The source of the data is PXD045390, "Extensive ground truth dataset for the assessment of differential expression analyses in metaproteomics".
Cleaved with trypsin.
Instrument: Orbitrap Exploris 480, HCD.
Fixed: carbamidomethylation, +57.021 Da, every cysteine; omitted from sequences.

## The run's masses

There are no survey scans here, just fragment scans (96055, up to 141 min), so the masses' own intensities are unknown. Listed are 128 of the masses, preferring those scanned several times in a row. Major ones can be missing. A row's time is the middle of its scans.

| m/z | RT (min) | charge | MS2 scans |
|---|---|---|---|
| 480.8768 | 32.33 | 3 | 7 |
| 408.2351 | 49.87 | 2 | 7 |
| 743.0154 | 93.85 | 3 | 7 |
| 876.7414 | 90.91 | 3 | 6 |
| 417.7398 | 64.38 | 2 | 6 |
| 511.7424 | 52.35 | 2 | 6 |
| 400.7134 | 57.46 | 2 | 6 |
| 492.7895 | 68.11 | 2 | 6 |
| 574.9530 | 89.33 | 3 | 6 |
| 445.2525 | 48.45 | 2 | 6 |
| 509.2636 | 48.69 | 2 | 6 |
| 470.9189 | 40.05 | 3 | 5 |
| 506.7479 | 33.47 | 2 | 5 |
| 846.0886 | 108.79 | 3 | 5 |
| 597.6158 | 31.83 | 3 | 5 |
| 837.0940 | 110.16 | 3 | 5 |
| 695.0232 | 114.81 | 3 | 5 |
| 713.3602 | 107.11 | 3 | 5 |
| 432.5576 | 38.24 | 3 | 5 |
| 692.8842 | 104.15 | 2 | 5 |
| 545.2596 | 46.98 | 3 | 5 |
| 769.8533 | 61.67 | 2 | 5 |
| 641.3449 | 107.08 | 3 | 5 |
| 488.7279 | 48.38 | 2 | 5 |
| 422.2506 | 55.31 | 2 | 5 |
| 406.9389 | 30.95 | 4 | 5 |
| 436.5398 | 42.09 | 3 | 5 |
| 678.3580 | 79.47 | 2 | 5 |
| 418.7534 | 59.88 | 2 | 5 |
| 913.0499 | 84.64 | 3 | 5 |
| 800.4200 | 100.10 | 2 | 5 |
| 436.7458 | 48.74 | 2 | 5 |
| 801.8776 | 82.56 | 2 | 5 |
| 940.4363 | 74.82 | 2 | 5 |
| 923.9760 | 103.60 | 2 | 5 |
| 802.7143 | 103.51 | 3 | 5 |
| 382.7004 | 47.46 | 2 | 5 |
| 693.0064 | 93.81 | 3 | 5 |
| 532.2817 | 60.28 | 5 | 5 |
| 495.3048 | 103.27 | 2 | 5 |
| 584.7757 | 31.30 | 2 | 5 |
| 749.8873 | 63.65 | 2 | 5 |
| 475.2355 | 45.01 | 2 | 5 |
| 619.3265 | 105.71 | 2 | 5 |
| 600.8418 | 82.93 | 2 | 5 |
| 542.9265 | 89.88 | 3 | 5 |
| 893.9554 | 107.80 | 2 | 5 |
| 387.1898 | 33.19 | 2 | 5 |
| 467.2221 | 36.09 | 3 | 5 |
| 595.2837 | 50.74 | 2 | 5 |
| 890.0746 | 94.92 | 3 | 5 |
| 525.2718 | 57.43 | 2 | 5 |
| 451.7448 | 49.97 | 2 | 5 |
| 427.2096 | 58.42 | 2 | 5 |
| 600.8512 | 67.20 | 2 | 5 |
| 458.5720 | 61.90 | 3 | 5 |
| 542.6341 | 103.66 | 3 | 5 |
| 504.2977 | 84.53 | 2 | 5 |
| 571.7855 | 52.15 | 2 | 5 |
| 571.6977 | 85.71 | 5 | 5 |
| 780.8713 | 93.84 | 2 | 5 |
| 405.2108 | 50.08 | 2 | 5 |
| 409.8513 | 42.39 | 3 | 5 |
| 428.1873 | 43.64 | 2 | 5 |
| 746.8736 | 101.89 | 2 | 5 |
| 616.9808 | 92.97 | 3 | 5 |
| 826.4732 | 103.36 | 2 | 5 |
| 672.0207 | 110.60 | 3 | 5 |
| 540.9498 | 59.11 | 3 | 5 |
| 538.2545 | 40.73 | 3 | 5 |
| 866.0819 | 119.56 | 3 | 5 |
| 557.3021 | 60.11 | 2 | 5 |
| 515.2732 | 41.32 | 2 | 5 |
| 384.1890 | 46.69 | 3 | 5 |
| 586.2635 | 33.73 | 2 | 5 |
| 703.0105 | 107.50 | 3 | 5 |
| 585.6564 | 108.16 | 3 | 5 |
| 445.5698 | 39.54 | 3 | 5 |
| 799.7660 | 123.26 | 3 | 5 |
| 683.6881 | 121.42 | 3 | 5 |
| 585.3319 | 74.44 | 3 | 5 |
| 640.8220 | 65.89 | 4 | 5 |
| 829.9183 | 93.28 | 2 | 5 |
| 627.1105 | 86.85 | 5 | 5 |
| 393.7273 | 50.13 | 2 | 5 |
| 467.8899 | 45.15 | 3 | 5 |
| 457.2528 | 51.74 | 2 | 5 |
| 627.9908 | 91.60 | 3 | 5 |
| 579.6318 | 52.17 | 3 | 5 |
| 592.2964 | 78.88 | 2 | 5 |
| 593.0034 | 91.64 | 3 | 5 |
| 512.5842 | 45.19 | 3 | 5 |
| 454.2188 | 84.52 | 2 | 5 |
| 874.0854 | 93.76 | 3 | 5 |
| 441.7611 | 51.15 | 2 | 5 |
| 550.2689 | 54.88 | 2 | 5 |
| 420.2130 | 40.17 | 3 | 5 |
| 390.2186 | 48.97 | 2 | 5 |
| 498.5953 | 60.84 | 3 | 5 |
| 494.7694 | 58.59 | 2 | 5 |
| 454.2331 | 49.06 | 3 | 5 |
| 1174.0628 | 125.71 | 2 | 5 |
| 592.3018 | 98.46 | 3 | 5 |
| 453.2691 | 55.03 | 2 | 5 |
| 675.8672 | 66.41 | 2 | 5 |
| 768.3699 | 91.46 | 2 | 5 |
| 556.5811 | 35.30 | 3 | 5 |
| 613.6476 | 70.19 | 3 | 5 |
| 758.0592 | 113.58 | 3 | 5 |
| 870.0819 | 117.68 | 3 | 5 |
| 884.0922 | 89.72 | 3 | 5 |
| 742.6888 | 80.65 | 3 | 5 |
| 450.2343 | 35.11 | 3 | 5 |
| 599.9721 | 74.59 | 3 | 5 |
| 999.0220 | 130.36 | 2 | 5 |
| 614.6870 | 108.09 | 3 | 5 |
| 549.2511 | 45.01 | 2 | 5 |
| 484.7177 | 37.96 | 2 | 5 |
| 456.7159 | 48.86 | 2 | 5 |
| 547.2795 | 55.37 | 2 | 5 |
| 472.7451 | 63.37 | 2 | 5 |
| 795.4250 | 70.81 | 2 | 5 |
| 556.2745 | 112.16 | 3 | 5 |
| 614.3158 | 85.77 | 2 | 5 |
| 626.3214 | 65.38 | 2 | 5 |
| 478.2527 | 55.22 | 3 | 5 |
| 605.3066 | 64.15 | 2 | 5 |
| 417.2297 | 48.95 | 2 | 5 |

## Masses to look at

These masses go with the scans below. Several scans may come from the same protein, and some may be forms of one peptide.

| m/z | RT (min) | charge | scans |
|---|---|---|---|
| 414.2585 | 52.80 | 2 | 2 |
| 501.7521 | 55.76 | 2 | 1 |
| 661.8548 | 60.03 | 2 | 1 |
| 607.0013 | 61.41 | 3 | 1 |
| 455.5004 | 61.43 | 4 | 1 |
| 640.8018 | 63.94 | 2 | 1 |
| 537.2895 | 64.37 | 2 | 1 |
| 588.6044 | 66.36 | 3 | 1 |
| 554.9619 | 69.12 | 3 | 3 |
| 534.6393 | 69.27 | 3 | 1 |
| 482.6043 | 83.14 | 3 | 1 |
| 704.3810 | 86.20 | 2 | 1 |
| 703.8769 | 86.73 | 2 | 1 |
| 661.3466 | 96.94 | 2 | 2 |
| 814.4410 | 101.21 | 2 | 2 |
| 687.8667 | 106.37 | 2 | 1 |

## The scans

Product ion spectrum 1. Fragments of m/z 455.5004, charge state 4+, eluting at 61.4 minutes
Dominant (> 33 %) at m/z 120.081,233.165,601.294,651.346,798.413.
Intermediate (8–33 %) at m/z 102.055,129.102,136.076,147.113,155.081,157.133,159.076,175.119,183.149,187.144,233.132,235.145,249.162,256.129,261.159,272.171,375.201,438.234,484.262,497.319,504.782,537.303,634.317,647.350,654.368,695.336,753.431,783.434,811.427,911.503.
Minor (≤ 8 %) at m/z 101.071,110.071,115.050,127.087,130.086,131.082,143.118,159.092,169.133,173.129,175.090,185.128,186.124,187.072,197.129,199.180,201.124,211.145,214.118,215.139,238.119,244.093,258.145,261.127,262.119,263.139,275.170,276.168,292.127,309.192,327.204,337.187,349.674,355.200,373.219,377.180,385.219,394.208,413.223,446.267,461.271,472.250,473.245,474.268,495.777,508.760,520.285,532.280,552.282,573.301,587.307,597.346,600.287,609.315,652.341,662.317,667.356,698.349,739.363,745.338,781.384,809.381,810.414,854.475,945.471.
Peak labels: 102.06 is immonium E; 110.07 is immonium H; 127.09 is b2-NH3²⁺; 175.12 is y1; 238.12 is PGT-H2O internal; 256.13 is PGT internal; 258.15 is GTV internal; 276.17 is y2; 349.67 is b6²⁺; 385.22 is b3; 413.22 is y3; 472.25 is b4; 484.26 is y4; 495.78 is y10-H2O²⁺; 504.78 is y10²⁺; 573.30 is a5; 597.35 is y5; 601.29 is b5; 654.37 is y6; 698.35 is b6; 753.43 is y7; 783.43 is a7; 811.43 is b7; 854.48 is y8; 911.50 is y9
Top candidate: RLDSEPLPGTVGIAHTR
Reliability: 99%
Protein: Glutamine--fructose-6-phosphate aminotransferase [isomerizing] (glmS, Q1MGP7, Rhizobium johnstonii)
Probable second peptide in the scan: LFNVYQK, 2+, precursor 456.25. Ions: 147.11 is y1; 261.16 is b2; 275.17 is y2; 375.20 is b3; 438.23 is y3; 474.27 is b4; 537.30 is y4; 651.35 is y5; 798.41 is y6

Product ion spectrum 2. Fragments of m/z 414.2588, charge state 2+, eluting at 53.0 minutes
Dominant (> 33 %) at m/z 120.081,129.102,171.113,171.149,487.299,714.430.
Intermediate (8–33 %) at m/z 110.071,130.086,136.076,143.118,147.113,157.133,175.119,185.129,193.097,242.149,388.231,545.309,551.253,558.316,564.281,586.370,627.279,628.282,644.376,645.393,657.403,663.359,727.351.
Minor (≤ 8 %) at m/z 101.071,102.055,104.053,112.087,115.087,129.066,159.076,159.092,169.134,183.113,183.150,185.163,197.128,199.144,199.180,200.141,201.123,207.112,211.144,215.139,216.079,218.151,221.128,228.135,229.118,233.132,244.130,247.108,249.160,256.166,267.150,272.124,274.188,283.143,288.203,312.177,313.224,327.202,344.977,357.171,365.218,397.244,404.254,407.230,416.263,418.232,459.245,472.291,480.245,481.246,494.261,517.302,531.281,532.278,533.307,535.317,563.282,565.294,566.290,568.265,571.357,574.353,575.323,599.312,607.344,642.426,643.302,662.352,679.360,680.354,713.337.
Peak labels: 112.09 is immonium R-NH3; 143.12 is a2; 171.11 is b2; 175.12 is y1; 228.14 is GAV internal; 242.15 is b3; 274.19 is y2; 327.20 is GAVV internal; 388.23 is y3; 487.30 is y4; 586.37 is y5; 657.40 is y6; 714.43 is y7
Top candidate: IGAVVNVR
Reliability: 99%
Protein: Glutamine--fructose-6-phosphate aminotransferase [isomerizing] (glmS, Q1MGP7, Rhizobium johnstonii)

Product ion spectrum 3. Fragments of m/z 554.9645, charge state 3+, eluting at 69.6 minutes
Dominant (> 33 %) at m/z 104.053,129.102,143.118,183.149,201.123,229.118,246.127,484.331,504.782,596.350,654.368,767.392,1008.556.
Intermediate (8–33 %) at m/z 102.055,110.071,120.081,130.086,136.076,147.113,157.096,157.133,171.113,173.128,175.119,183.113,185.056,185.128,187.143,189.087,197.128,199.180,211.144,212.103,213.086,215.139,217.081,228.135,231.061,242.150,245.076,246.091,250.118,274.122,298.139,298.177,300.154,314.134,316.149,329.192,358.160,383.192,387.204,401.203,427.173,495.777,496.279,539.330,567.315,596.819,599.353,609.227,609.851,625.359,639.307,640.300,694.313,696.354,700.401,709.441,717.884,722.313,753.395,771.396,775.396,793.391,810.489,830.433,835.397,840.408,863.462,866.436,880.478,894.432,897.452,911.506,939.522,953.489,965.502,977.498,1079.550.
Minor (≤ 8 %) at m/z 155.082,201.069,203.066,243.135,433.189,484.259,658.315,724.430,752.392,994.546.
Relative to scan 1, this peptide measures about 156.10 Da lighter. Recurring here: that scan's y1, y4, y6, y9 and y10²⁺. Shifted by that mass: that scan's b3 to 229.12 (b2 here), b4 to 316.15 (b3 here).
Peak labels: 102.06 is immonium E; 110.07 is immonium H; 175.12 is y1; 201.12 is a2; 229.12 is b2; 242.15 is GIA internal; 298.14 is b3-H2O; 314.13 is SEP internal; 316.15 is b3; 484.26 is y4; 495.78 is y10-H2O²⁺; 496.28 is y10-H2O²⁺ 13C; 504.78 is y10²⁺; 609.85 is y12²⁺; 654.37 is y6; 717.88 is y14²⁺; 775.40 is y15²⁺; 911.51 is y9; 1008.56 is y10
Top candidate: LDSEPLPGTVGIAHTR
Reliability: 99%
Protein: Glutamine--fructose-6-phosphate aminotransferase [isomerizing] (glmS, Q1MGP7, Rhizobium johnstonii)

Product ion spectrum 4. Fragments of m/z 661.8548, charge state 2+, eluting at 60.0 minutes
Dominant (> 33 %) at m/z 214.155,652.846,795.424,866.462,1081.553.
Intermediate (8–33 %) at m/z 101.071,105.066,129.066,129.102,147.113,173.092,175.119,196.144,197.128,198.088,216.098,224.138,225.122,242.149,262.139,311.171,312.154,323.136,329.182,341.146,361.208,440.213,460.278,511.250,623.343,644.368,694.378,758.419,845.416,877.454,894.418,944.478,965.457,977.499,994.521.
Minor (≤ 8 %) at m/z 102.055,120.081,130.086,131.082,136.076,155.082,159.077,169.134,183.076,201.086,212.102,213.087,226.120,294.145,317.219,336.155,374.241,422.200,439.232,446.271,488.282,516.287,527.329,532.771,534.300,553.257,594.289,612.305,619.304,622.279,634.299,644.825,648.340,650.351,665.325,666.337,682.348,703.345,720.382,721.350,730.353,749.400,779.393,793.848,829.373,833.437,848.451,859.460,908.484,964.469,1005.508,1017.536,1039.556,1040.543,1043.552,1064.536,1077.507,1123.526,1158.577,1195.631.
Peak labels: 101.07 is a1; 129.10 is y1-H2O; 130.09 is y1-NH3; 136.08 is immonium Y; 147.11 is y1; 155.08 is AT-H2O internal; 173.09 is AT internal; 198.09 is SQ-H2O internal; 214.16 is a2; 216.10 is SQ internal; 224.14 is b2-H2O; 225.12 is b2-NH3; 242.15 is b2; 262.14 is y2; 311.17 is b3-H2O; 312.15 is b3-NH3; 329.18 is b3; 336.16 is TAY internal; 361.21 is y3; 439.23 is b4-H2O; 440.21 is b4-NH3; 460.28 is y4; 511.25 is b5-NH3; 532.77 is y10-NH3²⁺; 612.31 is b6-NH3; 623.34 is y5; 652.85 is precursor-H2O²⁺; 682.35 is b7-H2O; 694.38 is y6; 795.42 is y7; 845.42 is b8-H2O; 848.45 is y8-H2O; 866.46 is y8; 944.48 is b9-H2O; 977.50 is y9-NH3; 994.52 is y9; 1043.55 is b10-H2O; 1064.54 is y10-NH3; 1081.55 is y10; 1158.58 is b11-H2O
Top candidate: QISQATAYVVDK
Reliability: 99%
Protein: Glutamine--fructose-6-phosphate aminotransferase [isomerizing] (glmS, Q1MGP7, Rhizobium johnstonii)

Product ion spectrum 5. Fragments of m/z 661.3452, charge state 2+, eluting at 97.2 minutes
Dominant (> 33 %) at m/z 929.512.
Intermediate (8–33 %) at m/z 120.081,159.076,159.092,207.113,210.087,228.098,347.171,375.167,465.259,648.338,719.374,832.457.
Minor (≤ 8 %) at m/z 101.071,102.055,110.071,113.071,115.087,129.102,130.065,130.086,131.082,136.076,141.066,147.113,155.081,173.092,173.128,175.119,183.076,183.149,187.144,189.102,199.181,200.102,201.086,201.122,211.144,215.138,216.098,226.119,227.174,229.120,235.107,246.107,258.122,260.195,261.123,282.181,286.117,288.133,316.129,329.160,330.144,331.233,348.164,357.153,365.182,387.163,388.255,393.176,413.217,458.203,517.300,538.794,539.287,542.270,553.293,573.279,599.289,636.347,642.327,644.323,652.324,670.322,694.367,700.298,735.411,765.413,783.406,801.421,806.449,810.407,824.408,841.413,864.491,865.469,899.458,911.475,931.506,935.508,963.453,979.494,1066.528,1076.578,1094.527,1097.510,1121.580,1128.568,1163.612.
Peak labels: 102.06 is immonium E; 120.08 is immonium F; 129.10 is y1-H2O; 130.09 is y1-NH3; 131.08 is a2; 141.07 is b2-H2O; 147.11 is y1; 159.08 is b2; 183.15 is PL-CO internal; 207.11 is SF-CO internal; 211.14 is PL internal; 228.10 is b3-H2O; 235.11 is SF internal; 246.11 is b3; 260.20 is y2; 282.18 is PLA internal; 331.23 is y3; 365.18 is a4; 375.17 is b4-H2O; 388.26 is y4; 393.18 is b4; 465.26 is y9²⁺; 517.30 is y5; 538.79 is y10²⁺; 599.29 is PLAMEG internal; 648.34 is y6; 719.37 is y7; 832.46 is y8; 929.51 is y9; 1076.58 is y10; 1163.61 is y11
Top candidate: GTSFPLAMEGALK
Reliability: 99%
Protein: Glutamine--fructose-6-phosphate aminotransferase [isomerizing] (glmS, Q1MGP7, Rhizobium johnstonii)

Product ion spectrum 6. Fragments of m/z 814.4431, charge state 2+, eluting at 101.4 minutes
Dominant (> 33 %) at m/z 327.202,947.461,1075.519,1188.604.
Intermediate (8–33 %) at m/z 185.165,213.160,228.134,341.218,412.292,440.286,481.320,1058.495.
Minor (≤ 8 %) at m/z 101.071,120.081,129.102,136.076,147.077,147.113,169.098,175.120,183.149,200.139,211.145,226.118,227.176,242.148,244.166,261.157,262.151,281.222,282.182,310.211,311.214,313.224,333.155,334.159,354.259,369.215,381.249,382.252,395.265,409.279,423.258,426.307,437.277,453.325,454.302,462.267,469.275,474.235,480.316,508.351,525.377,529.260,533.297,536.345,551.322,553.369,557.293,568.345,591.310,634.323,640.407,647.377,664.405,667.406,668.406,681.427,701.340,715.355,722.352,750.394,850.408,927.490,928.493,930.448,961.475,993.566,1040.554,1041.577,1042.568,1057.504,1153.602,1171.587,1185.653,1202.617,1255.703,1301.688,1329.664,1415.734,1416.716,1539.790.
Peak labels: 101.07 is immonium Q; 175.12 is y1; 185.17 is a2; 213.16 is b2; 226.12 is QP internal; 227.18 is LI internal; 242.15 is IQ internal; 262.15 is y2; 327.20 is b3; 341.22 is LNL internal; 412.29 is a4; 423.26 is b4-NH3; 440.29 is b4; 454.30 is LNLI internal; 462.27 is y4; 469.28 is NLIQ internal; 474.24 is y8²⁺; 525.38 is a5; 529.26 is y9-H2O²⁺; 536.35 is b5-NH3; 553.37 is b5; 591.31 is y5; 664.41 is b6-NH3; 681.43 is b6; 722.35 is y6; 850.41 is y7; 947.46 is y8; 1057.50 is y9-H2O; 1058.50 is y9-NH3; 1075.52 is y9; 1171.59 is y10-NH3; 1188.60 is y10; 1301.69 is y11; 1415.73 is y12
Top candidate: VLNLIQPQMESLSR
Reliability: 99%
Protein: Glutamine--fructose-6-phosphate aminotransferase [isomerizing] (glmS, Q1MGP7, Rhizobium johnstonii)
Probable second peptide in the scan: IGGVVAAVPTPFTENR, 2+, precursor 814.44. Ions: 228.13 is b3; 568.35 is b7; 961.48 is y8; 1202.62 is y11

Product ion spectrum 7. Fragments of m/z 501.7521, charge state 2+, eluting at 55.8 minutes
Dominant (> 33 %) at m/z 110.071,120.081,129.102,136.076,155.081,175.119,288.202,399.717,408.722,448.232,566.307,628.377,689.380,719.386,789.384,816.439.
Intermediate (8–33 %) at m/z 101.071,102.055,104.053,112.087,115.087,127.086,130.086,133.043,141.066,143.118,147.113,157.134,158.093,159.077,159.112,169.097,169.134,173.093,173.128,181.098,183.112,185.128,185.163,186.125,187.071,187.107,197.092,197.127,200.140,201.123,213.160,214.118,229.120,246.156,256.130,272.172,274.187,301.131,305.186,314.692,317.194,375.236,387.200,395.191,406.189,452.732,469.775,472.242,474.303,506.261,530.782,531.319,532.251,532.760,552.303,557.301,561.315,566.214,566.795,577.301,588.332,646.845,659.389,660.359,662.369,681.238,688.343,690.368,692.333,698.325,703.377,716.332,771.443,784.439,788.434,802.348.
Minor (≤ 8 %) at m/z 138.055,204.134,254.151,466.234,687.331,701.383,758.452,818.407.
Peak labels: 104.05 is immonium M; 112.09 is immonium R-NH3; 158.09 is y1-NH3; 159.08 is a2; 175.12 is y1; 187.07 is b2; 246.16 is y2; 256.13 is a3; 317.19 is y3; 399.72 is y8-H2O²⁺; 408.72 is y8²⁺; 448.23 is y4; 466.23 is y9²⁺; 561.32 is y5; 662.37 is y6; 719.39 is y7; 816.44 is y8
Top candidate: ADPGTIMAAR
Reliability: 90%
Protein: Glutamine--fructose-6-phosphate aminotransferase [isomerizing] (glmS, Q1MGP7, Rhizobium johnstonii)

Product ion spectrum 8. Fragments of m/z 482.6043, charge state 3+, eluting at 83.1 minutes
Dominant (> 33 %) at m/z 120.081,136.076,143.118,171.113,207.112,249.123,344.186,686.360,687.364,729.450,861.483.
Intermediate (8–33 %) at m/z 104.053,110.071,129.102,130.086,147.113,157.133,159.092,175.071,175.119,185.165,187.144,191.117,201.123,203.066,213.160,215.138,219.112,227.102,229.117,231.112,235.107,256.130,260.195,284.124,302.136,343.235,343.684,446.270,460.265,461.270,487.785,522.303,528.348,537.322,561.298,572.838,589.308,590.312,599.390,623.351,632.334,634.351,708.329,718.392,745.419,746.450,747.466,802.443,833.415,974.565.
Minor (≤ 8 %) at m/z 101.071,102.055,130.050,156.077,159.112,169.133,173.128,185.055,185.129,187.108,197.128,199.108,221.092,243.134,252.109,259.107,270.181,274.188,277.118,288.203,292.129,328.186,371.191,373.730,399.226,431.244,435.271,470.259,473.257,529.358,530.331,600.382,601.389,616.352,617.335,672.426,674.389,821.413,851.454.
Peak labels: 120.08 is immonium F; 129.10 is y1-H2O; 130.09 is y1-NH3; 147.11 is y1; 175.07 is a2; 185.06 is b2-H2O; 203.07 is b2; 270.18 is VAV internal; 284.12 is b3-H2O; 302.14 is b3; 328.19 is VLD internal; 343.24 is y3; 373.73 is y7²⁺; 399.23 is AVLD internal; 431.24 is y8²⁺; 487.79 is y9²⁺; 528.35 is y5; 537.32 is y10²⁺; 572.84 is y11²⁺; 599.39 is y6; 746.45 is y7; 861.48 is y8; 974.57 is y9
Top candidate: DSVAVLDFAGKPVK
Reliability: 50%
Also possible: DSVAVIDFAGKPVK (50%)
Protein: Glutamine--fructose-6-phosphate aminotransferase [isomerizing] (glmS, Q1MGP7, Rhizobium johnstonii)
Probable second peptide in the scan: YGADIWLK, 2+, precursor 483.26. Ions: 221.09 is b2; 260.20 is y2; 292.13 is b3; 674.39 is y5; 745.42 is y6; 802.44 is y7

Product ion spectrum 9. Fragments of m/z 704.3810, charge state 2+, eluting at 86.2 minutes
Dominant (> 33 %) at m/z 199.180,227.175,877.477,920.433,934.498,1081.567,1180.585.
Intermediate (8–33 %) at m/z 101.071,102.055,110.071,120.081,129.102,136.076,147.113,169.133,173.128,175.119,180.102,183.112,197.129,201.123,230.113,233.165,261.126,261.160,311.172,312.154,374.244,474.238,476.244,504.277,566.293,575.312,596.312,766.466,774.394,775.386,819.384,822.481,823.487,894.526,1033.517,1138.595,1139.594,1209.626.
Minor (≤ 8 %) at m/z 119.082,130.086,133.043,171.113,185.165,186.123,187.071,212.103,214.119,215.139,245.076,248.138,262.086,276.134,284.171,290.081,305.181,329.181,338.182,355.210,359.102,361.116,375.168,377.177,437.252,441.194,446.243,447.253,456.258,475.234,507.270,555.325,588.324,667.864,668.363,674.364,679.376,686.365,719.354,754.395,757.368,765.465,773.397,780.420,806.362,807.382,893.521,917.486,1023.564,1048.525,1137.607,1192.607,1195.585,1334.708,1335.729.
Peak labels: 102.06 is immonium E; 120.08 is immonium F; 129.10 is y1-H2O; 130.09 is y1-NH3; 147.11 is y1; 199.18 is a2; 212.10 is AAS-H2O internal; 214.12 is AAA internal; 227.18 is b2; 230.11 is AAS internal; 305.18 is y3; 374.24 is b3; 447.25 is y5; 504.28 is y6; 575.31 is y7; 819.38 is y9; 920.43 is y10; 1033.52 is y11; 1180.59 is y12
Top candidate: IIFITDEAGAAASK as its M+1 isotope
Reliability: 99%
Protein: Glutamine--fructose-6-phosphate aminotransferase [isomerizing] (glmS, Q1MGP7, Rhizobium johnstonii)

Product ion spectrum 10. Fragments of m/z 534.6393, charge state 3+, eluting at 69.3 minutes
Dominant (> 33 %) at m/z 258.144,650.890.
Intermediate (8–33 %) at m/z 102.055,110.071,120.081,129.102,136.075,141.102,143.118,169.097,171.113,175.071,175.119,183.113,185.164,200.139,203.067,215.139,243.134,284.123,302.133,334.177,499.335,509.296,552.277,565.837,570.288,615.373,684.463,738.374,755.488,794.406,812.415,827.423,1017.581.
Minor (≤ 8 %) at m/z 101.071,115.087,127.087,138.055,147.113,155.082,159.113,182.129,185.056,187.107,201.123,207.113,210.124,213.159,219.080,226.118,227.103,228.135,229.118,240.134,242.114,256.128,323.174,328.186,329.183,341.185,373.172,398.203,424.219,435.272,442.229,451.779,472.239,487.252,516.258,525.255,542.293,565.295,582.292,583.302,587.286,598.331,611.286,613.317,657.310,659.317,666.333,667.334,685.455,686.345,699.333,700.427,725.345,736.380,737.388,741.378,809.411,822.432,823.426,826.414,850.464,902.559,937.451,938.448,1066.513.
Peak labels: 120.08 is immonium F; 175.07 is a2; 175.12 is y1; 185.06 is b2-H2O; 203.07 is b2; 284.12 is b3-H2O; 302.13 is b3; 328.19 is VLD internal; 373.17 is b4; 451.78 is y8²⁺; 472.24 is b5; 499.34 is y4; 509.30 is y9²⁺; 565.84 is y10²⁺; 615.37 is y11²⁺; 650.89 is y12²⁺; 700.43 is y13²⁺; 755.49 is y7; 902.56 is y8; 1017.58 is y9
Top candidate: DSVAVLDFAGKPVKR
Reliability: 50%
Also possible: DSVAVIDFAGKPVKR (50%)
Protein: Glutamine--fructose-6-phosphate aminotransferase [isomerizing] (glmS, Q1MGP7, Rhizobium johnstonii)
Probable second peptide in the scan: IEPGSVTGAPAA, 2+, precursor 535.28. Ions: 243.13 is b2; 258.14 is y3; 329.18 is y4; 487.25 is y6; 741.38 is b8; 812.42 is b9; 827.42 is y10

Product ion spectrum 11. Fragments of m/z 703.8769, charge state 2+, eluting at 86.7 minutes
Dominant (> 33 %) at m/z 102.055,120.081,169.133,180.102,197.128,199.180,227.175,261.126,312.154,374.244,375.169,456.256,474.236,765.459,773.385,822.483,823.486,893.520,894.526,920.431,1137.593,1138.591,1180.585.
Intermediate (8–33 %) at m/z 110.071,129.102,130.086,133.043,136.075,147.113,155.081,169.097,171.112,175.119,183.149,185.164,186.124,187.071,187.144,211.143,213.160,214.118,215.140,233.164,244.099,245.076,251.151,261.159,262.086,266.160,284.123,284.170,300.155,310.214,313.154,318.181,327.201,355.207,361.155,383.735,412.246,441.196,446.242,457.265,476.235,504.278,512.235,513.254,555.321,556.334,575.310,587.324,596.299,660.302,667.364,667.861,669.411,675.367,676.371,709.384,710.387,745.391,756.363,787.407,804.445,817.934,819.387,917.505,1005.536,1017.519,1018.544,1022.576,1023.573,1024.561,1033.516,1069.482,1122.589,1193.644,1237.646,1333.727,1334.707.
Peak labels: 102.06 is immonium E; 120.08 is immonium F; 129.10 is y1-H2O; 130.09 is y1-NH3; 147.11 is y1; 199.18 is a2; 227.18 is b2; 374.24 is b3; 504.28 is y6; 575.31 is y7; 819.39 is y9; 920.43 is y10; 1033.52 is y11; 1180.59 is y12
Top candidate: IIFITDEAGAAASK
Reliability: 99%
Protein: Glutamine--fructose-6-phosphate aminotransferase [isomerizing] (glmS, Q1MGP7, Rhizobium johnstonii)

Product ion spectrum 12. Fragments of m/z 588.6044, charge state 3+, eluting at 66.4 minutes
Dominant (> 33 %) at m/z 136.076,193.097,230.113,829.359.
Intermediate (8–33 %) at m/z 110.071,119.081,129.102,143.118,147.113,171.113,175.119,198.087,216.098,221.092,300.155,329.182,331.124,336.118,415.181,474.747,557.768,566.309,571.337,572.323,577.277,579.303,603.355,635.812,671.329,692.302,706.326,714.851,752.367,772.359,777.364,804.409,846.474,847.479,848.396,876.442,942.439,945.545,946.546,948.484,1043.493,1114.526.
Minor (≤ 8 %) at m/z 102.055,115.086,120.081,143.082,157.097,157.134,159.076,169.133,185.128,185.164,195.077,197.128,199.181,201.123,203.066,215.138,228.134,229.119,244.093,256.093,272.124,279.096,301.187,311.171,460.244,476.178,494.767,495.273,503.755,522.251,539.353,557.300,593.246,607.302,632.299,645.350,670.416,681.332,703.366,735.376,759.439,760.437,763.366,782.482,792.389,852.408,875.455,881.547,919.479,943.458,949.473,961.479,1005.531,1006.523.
Peak labels: 110.07 is immonium H; 129.10 is GV-CO internal; 136.08 is immonium Y; 143.12 is VA-CO internal; 157.10 is GV internal; 159.08 is SA internal; 171.11 is VA internal; 175.12 is y1; 193.10 is a2; 197.13 is TI-H2O internal; 198.09 is SAG-H2O internal; 203.07 is DS internal; 215.14 is TI internal; 216.10 is SAG internal; 221.09 is b2; 228.13 is AGV internal; 272.12 is DGV internal; 279.10 is YD internal; 331.12 is DSAG internal; 336.12 is b3; 415.18 is y7²⁺; 476.18 is b5-H2O; 522.25 is y9²⁺; 557.77 is y10²⁺; 577.28 is y5; 607.30 is y11²⁺; 635.81 is y12²⁺; 671.33 is y13²⁺; 692.30 is y6; 706.33 is y14-NH3²⁺; 714.85 is y14²⁺; 772.36 is y15²⁺; 829.36 is y7; 942.44 is y8; 1043.49 is y9; 1114.53 is y10
Top candidate: GYDSAGVATIHDGVMDR
Reliability: 99%
Protein: Glutamine--fructose-6-phosphate aminotransferase [isomerizing] (glmS, Q1MGP7, Rhizobium johnstonii)
Probable second peptide in the scan: TQVSGVPVM(+15.99)IK, 2+, precursor 587.83. Ions: 147.11 is y1; 230.11 is b2; 329.18 is b3; 603.36 is y5; 759.44 is y7; 846.47 is y8; 945.55 is y9

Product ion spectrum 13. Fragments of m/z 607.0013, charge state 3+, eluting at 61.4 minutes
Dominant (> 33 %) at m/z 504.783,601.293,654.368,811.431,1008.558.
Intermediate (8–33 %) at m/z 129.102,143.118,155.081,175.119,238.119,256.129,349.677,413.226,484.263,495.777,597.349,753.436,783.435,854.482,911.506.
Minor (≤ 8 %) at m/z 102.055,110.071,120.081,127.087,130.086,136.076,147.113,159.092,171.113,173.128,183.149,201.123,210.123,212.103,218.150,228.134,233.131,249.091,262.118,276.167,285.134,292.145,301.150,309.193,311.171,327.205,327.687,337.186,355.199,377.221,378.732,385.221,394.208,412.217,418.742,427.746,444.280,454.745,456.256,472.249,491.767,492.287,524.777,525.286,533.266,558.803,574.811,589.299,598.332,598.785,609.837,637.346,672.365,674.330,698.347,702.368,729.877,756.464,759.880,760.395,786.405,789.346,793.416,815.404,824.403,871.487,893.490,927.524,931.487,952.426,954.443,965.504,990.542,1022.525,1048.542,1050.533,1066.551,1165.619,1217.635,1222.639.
The same neutral mass as scan 1, at another charge and at about the same time. Recurring here: that scan's y3, y4, y5, y6, y7, y8, y9 and y10²⁺.
Peak labels: 102.06 is immonium E; 110.07 is immonium H; 127.09 is b2-NH3²⁺; 143.12 is GI-CO internal; 155.08 is PG internal; 171.11 is GI internal; 173.13 is TV-CO internal; 175.12 is y1; 201.12 is TV internal; 238.12 is PGT-H2O internal; 256.13 is PGT internal; 276.17 is y2; 292.15 is b5-H2O²⁺; 301.15 is b5²⁺; 327.69 is y6²⁺; 349.68 is b6²⁺; 355.20 is PGTV internal; 377.22 is y7²⁺; 385.22 is b3; 412.22 is PGTVG internal; 413.23 is y3; 418.74 is y8-H2O²⁺; 427.75 is y8²⁺; 454.75 is b8²⁺; 456.26 is y9²⁺; 472.25 is b4; 484.26 is y4; 495.78 is y10-H2O²⁺; 504.78 is y10²⁺; 524.78 is b10-H2O²⁺; 597.35 is y5; 601.29 is b5; 637.35 is y6-NH3; 654.37 is y6; 698.35 is b6; 753.44 is y7; 783.44 is a7; 793.42 is b7-H2O; 811.43 is b7; 854.48 is y8; 893.49 is y9-H2O; 911.51 is y9; 965.50 is b9; 990.54 is y10-H2O; 1008.56 is y10; 1048.54 is b10-H2O; 1066.55 is b10; 1165.62 is b11; 1222.64 is b12
Top candidate: RLDSEPLPGTVGIAHTR
Reliability: 99%
Protein: Glutamine--fructose-6-phosphate aminotransferase [isomerizing] (glmS, Q1MGP7, Rhizobium johnstonii)

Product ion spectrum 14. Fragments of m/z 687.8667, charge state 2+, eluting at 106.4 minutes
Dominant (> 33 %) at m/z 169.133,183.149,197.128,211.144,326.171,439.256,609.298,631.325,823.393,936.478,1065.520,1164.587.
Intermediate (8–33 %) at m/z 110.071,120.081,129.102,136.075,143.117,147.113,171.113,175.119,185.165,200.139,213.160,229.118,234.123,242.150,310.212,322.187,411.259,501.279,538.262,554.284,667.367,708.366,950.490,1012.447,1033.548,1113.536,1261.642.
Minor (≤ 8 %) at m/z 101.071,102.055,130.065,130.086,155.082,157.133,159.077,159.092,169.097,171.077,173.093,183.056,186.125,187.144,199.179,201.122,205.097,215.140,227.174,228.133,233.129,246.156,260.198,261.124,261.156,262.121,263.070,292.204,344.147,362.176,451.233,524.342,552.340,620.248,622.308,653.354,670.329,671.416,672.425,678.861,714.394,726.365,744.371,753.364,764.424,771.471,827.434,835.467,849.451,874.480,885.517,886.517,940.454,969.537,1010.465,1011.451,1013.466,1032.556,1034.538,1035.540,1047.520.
Peak labels: 102.06 is immonium E; 120.08 is immonium F; 143.12 is VA-CO internal; 159.08 is AS internal; 169.13 is PV-CO internal; 171.11 is VA internal; 175.12 is y1; 183.15 is a2; 197.13 is PV internal; 201.12 is VE-CO internal; 211.14 is b2; 229.12 is VE internal; 292.20 is b3-H2O; 310.21 is b3; 322.19 is y2; 326.17 is PVE internal; 411.26 is a4; 439.26 is b4; 451.23 is y3; 524.34 is a5; 538.26 is y4; 552.34 is b5; 554.28 is PVEID internal; 609.30 is y5; 631.33 is y11²⁺; 653.35 is PVEIDV internal; 667.37 is b6; 678.86 is precursor-H2O²⁺; 708.37 is y6; 823.39 is y7; 936.48 is y8; 1035.54 is b10-H2O; 1047.52 is y9-H2O; 1065.52 is y9; 1164.59 is y10; 1261.64 is y11
Top candidate: LPVEIDVASEFR
Reliability: 99%
Protein: Glutamine--fructose-6-phosphate aminotransferase [isomerizing] (glmS, Q1MGP7, Rhizobium johnstonii)

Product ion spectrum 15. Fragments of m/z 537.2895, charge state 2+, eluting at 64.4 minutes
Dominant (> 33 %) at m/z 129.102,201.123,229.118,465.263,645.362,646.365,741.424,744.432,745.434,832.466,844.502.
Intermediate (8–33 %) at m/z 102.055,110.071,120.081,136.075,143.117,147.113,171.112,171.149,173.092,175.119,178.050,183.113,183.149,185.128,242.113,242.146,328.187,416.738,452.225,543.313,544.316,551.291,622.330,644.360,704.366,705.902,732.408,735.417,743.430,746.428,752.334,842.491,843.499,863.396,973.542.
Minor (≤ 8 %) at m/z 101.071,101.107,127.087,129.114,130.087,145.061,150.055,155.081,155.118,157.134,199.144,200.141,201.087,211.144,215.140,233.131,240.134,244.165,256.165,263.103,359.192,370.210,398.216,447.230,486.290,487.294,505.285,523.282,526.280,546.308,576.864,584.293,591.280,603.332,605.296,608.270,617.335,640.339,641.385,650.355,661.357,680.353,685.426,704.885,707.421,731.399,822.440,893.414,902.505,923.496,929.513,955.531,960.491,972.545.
Peak labels: 129.11 is immonium R; 136.08 is immonium Y; 145.06 is b2; 175.12 is y1; 242.11 is b3; 416.74 is y8²⁺; 452.23 is y4; 465.26 is y9²⁺; 523.28 is b6; 551.29 is y5; 622.33 is y6; 735.42 is y7; 832.47 is y8; 929.51 is y9
Top candidate: SGPPLAVGYGR
Reliability: 99%
Protein: Glutamine--fructose-6-phosphate aminotransferase [isomerizing] (glmS, Q1MGP7, Rhizobium johnstonii)
Probable second peptide in the scan: VEVVTGPLEK, 2+, precursor 535.81. Ions: 147.11 is y1; 229.12 is b2; 328.19 is b3; 486.29 is y4; 543.31 is y5; 644.36 is y6; 743.43 is y7; 842.49 is y8

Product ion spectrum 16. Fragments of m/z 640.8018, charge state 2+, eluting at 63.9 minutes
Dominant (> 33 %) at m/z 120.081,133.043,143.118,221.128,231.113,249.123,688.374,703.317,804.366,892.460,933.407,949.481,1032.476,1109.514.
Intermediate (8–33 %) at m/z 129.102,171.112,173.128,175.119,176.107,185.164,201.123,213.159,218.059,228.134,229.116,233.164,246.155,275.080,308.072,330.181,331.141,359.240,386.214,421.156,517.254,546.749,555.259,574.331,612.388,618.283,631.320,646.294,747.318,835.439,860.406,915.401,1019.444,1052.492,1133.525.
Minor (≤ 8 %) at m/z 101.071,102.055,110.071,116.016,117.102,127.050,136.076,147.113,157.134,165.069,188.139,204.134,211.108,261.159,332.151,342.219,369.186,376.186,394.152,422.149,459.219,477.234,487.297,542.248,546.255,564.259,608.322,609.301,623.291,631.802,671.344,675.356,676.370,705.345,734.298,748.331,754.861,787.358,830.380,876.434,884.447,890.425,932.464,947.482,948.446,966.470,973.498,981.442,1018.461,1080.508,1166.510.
Peak labels: 102.06 is immonium E; 120.08 is immonium F; 175.12 is y1; 221.13 is a2; 231.11 is b2-H2O; 249.12 is b2; 330.18 is b3-H2O; 369.19 is y3-NH3; 386.21 is y3; 459.22 is b4-H2O; 477.23 is b4; 517.25 is y4; 646.29 is y5; 703.32 is y6; 804.37 is y7; 915.40 is y8-H2O; 933.41 is y8; 1032.48 is y9; 1133.53 is y10
Top candidate: FTVETGEMPNR
Reliability: 99%
Protein: Metallopeptidase family protein (RL4700, Q1MA57, Rhizobium johnstonii)
Probable second peptide in the scan: GLCGGFNSQIAR, 2+, precursor 640.31. Ions: 171.11 is b2; 246.16 is y2; 331.14 is b3; 359.24 is y3; 487.30 is y4; 574.33 is y5; 688.37 is y6; 835.44 is y7; 892.46 is y8; 949.48 is y9; 1109.51 is y10

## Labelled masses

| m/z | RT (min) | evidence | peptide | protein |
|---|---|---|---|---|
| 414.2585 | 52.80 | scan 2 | IGAVVNVR | glmS |
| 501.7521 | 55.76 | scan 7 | ADPGTIMAAR | glmS |
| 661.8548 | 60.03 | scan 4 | QISQATAYVVDK | glmS |
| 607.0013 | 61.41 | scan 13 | RLDSEPLPGTVGIAHTR | glmS |
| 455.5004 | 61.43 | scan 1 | RLDSEPLPGTVGIAHTR | glmS |
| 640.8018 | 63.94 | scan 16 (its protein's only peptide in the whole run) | FTVETGEMPNR | Metallopeptidase family protein (Q1MA57) (rests on one peptide) |
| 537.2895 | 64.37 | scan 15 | SGPPLAVGYGR | glmS |
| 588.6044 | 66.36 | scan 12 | GYDSAGVATIHDGVMDR | glmS |
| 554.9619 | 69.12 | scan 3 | LDSEPLPGTVGIAHTR | glmS |
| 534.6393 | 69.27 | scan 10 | DSVAVLDFAGKPVKR (I or L uncertain) | glmS |
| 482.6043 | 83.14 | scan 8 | DSVAVLDFAGKPVK (I or L uncertain) | glmS |
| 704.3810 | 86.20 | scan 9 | IIFITDEAGAAASK as its M+1 isotope | glmS |
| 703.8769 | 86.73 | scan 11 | IIFITDEAGAAASK | glmS |
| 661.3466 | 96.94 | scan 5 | GTSFPLAMEGALK | glmS |
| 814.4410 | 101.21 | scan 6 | VLNLIQPQMESLSR | glmS |
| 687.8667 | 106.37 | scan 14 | LPVEIDVASEFR | glmS |

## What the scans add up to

- Scans 1, 2, 3, 4, 5, 6, 7, 8, 9, 10, 11, 12, 13, 14 and 15: 13 peptides of Glutamine--fructose-6-phosphate aminotransferase [isomerizing] (glmS, Q1MGP7, Rhizobium johnstonii). These scans cover residues 28-44, 57-73, 164-184, 217-231, 234-245, 318-329, 367-374, 445-458, 472-484 and 542-555 of its 608 residues.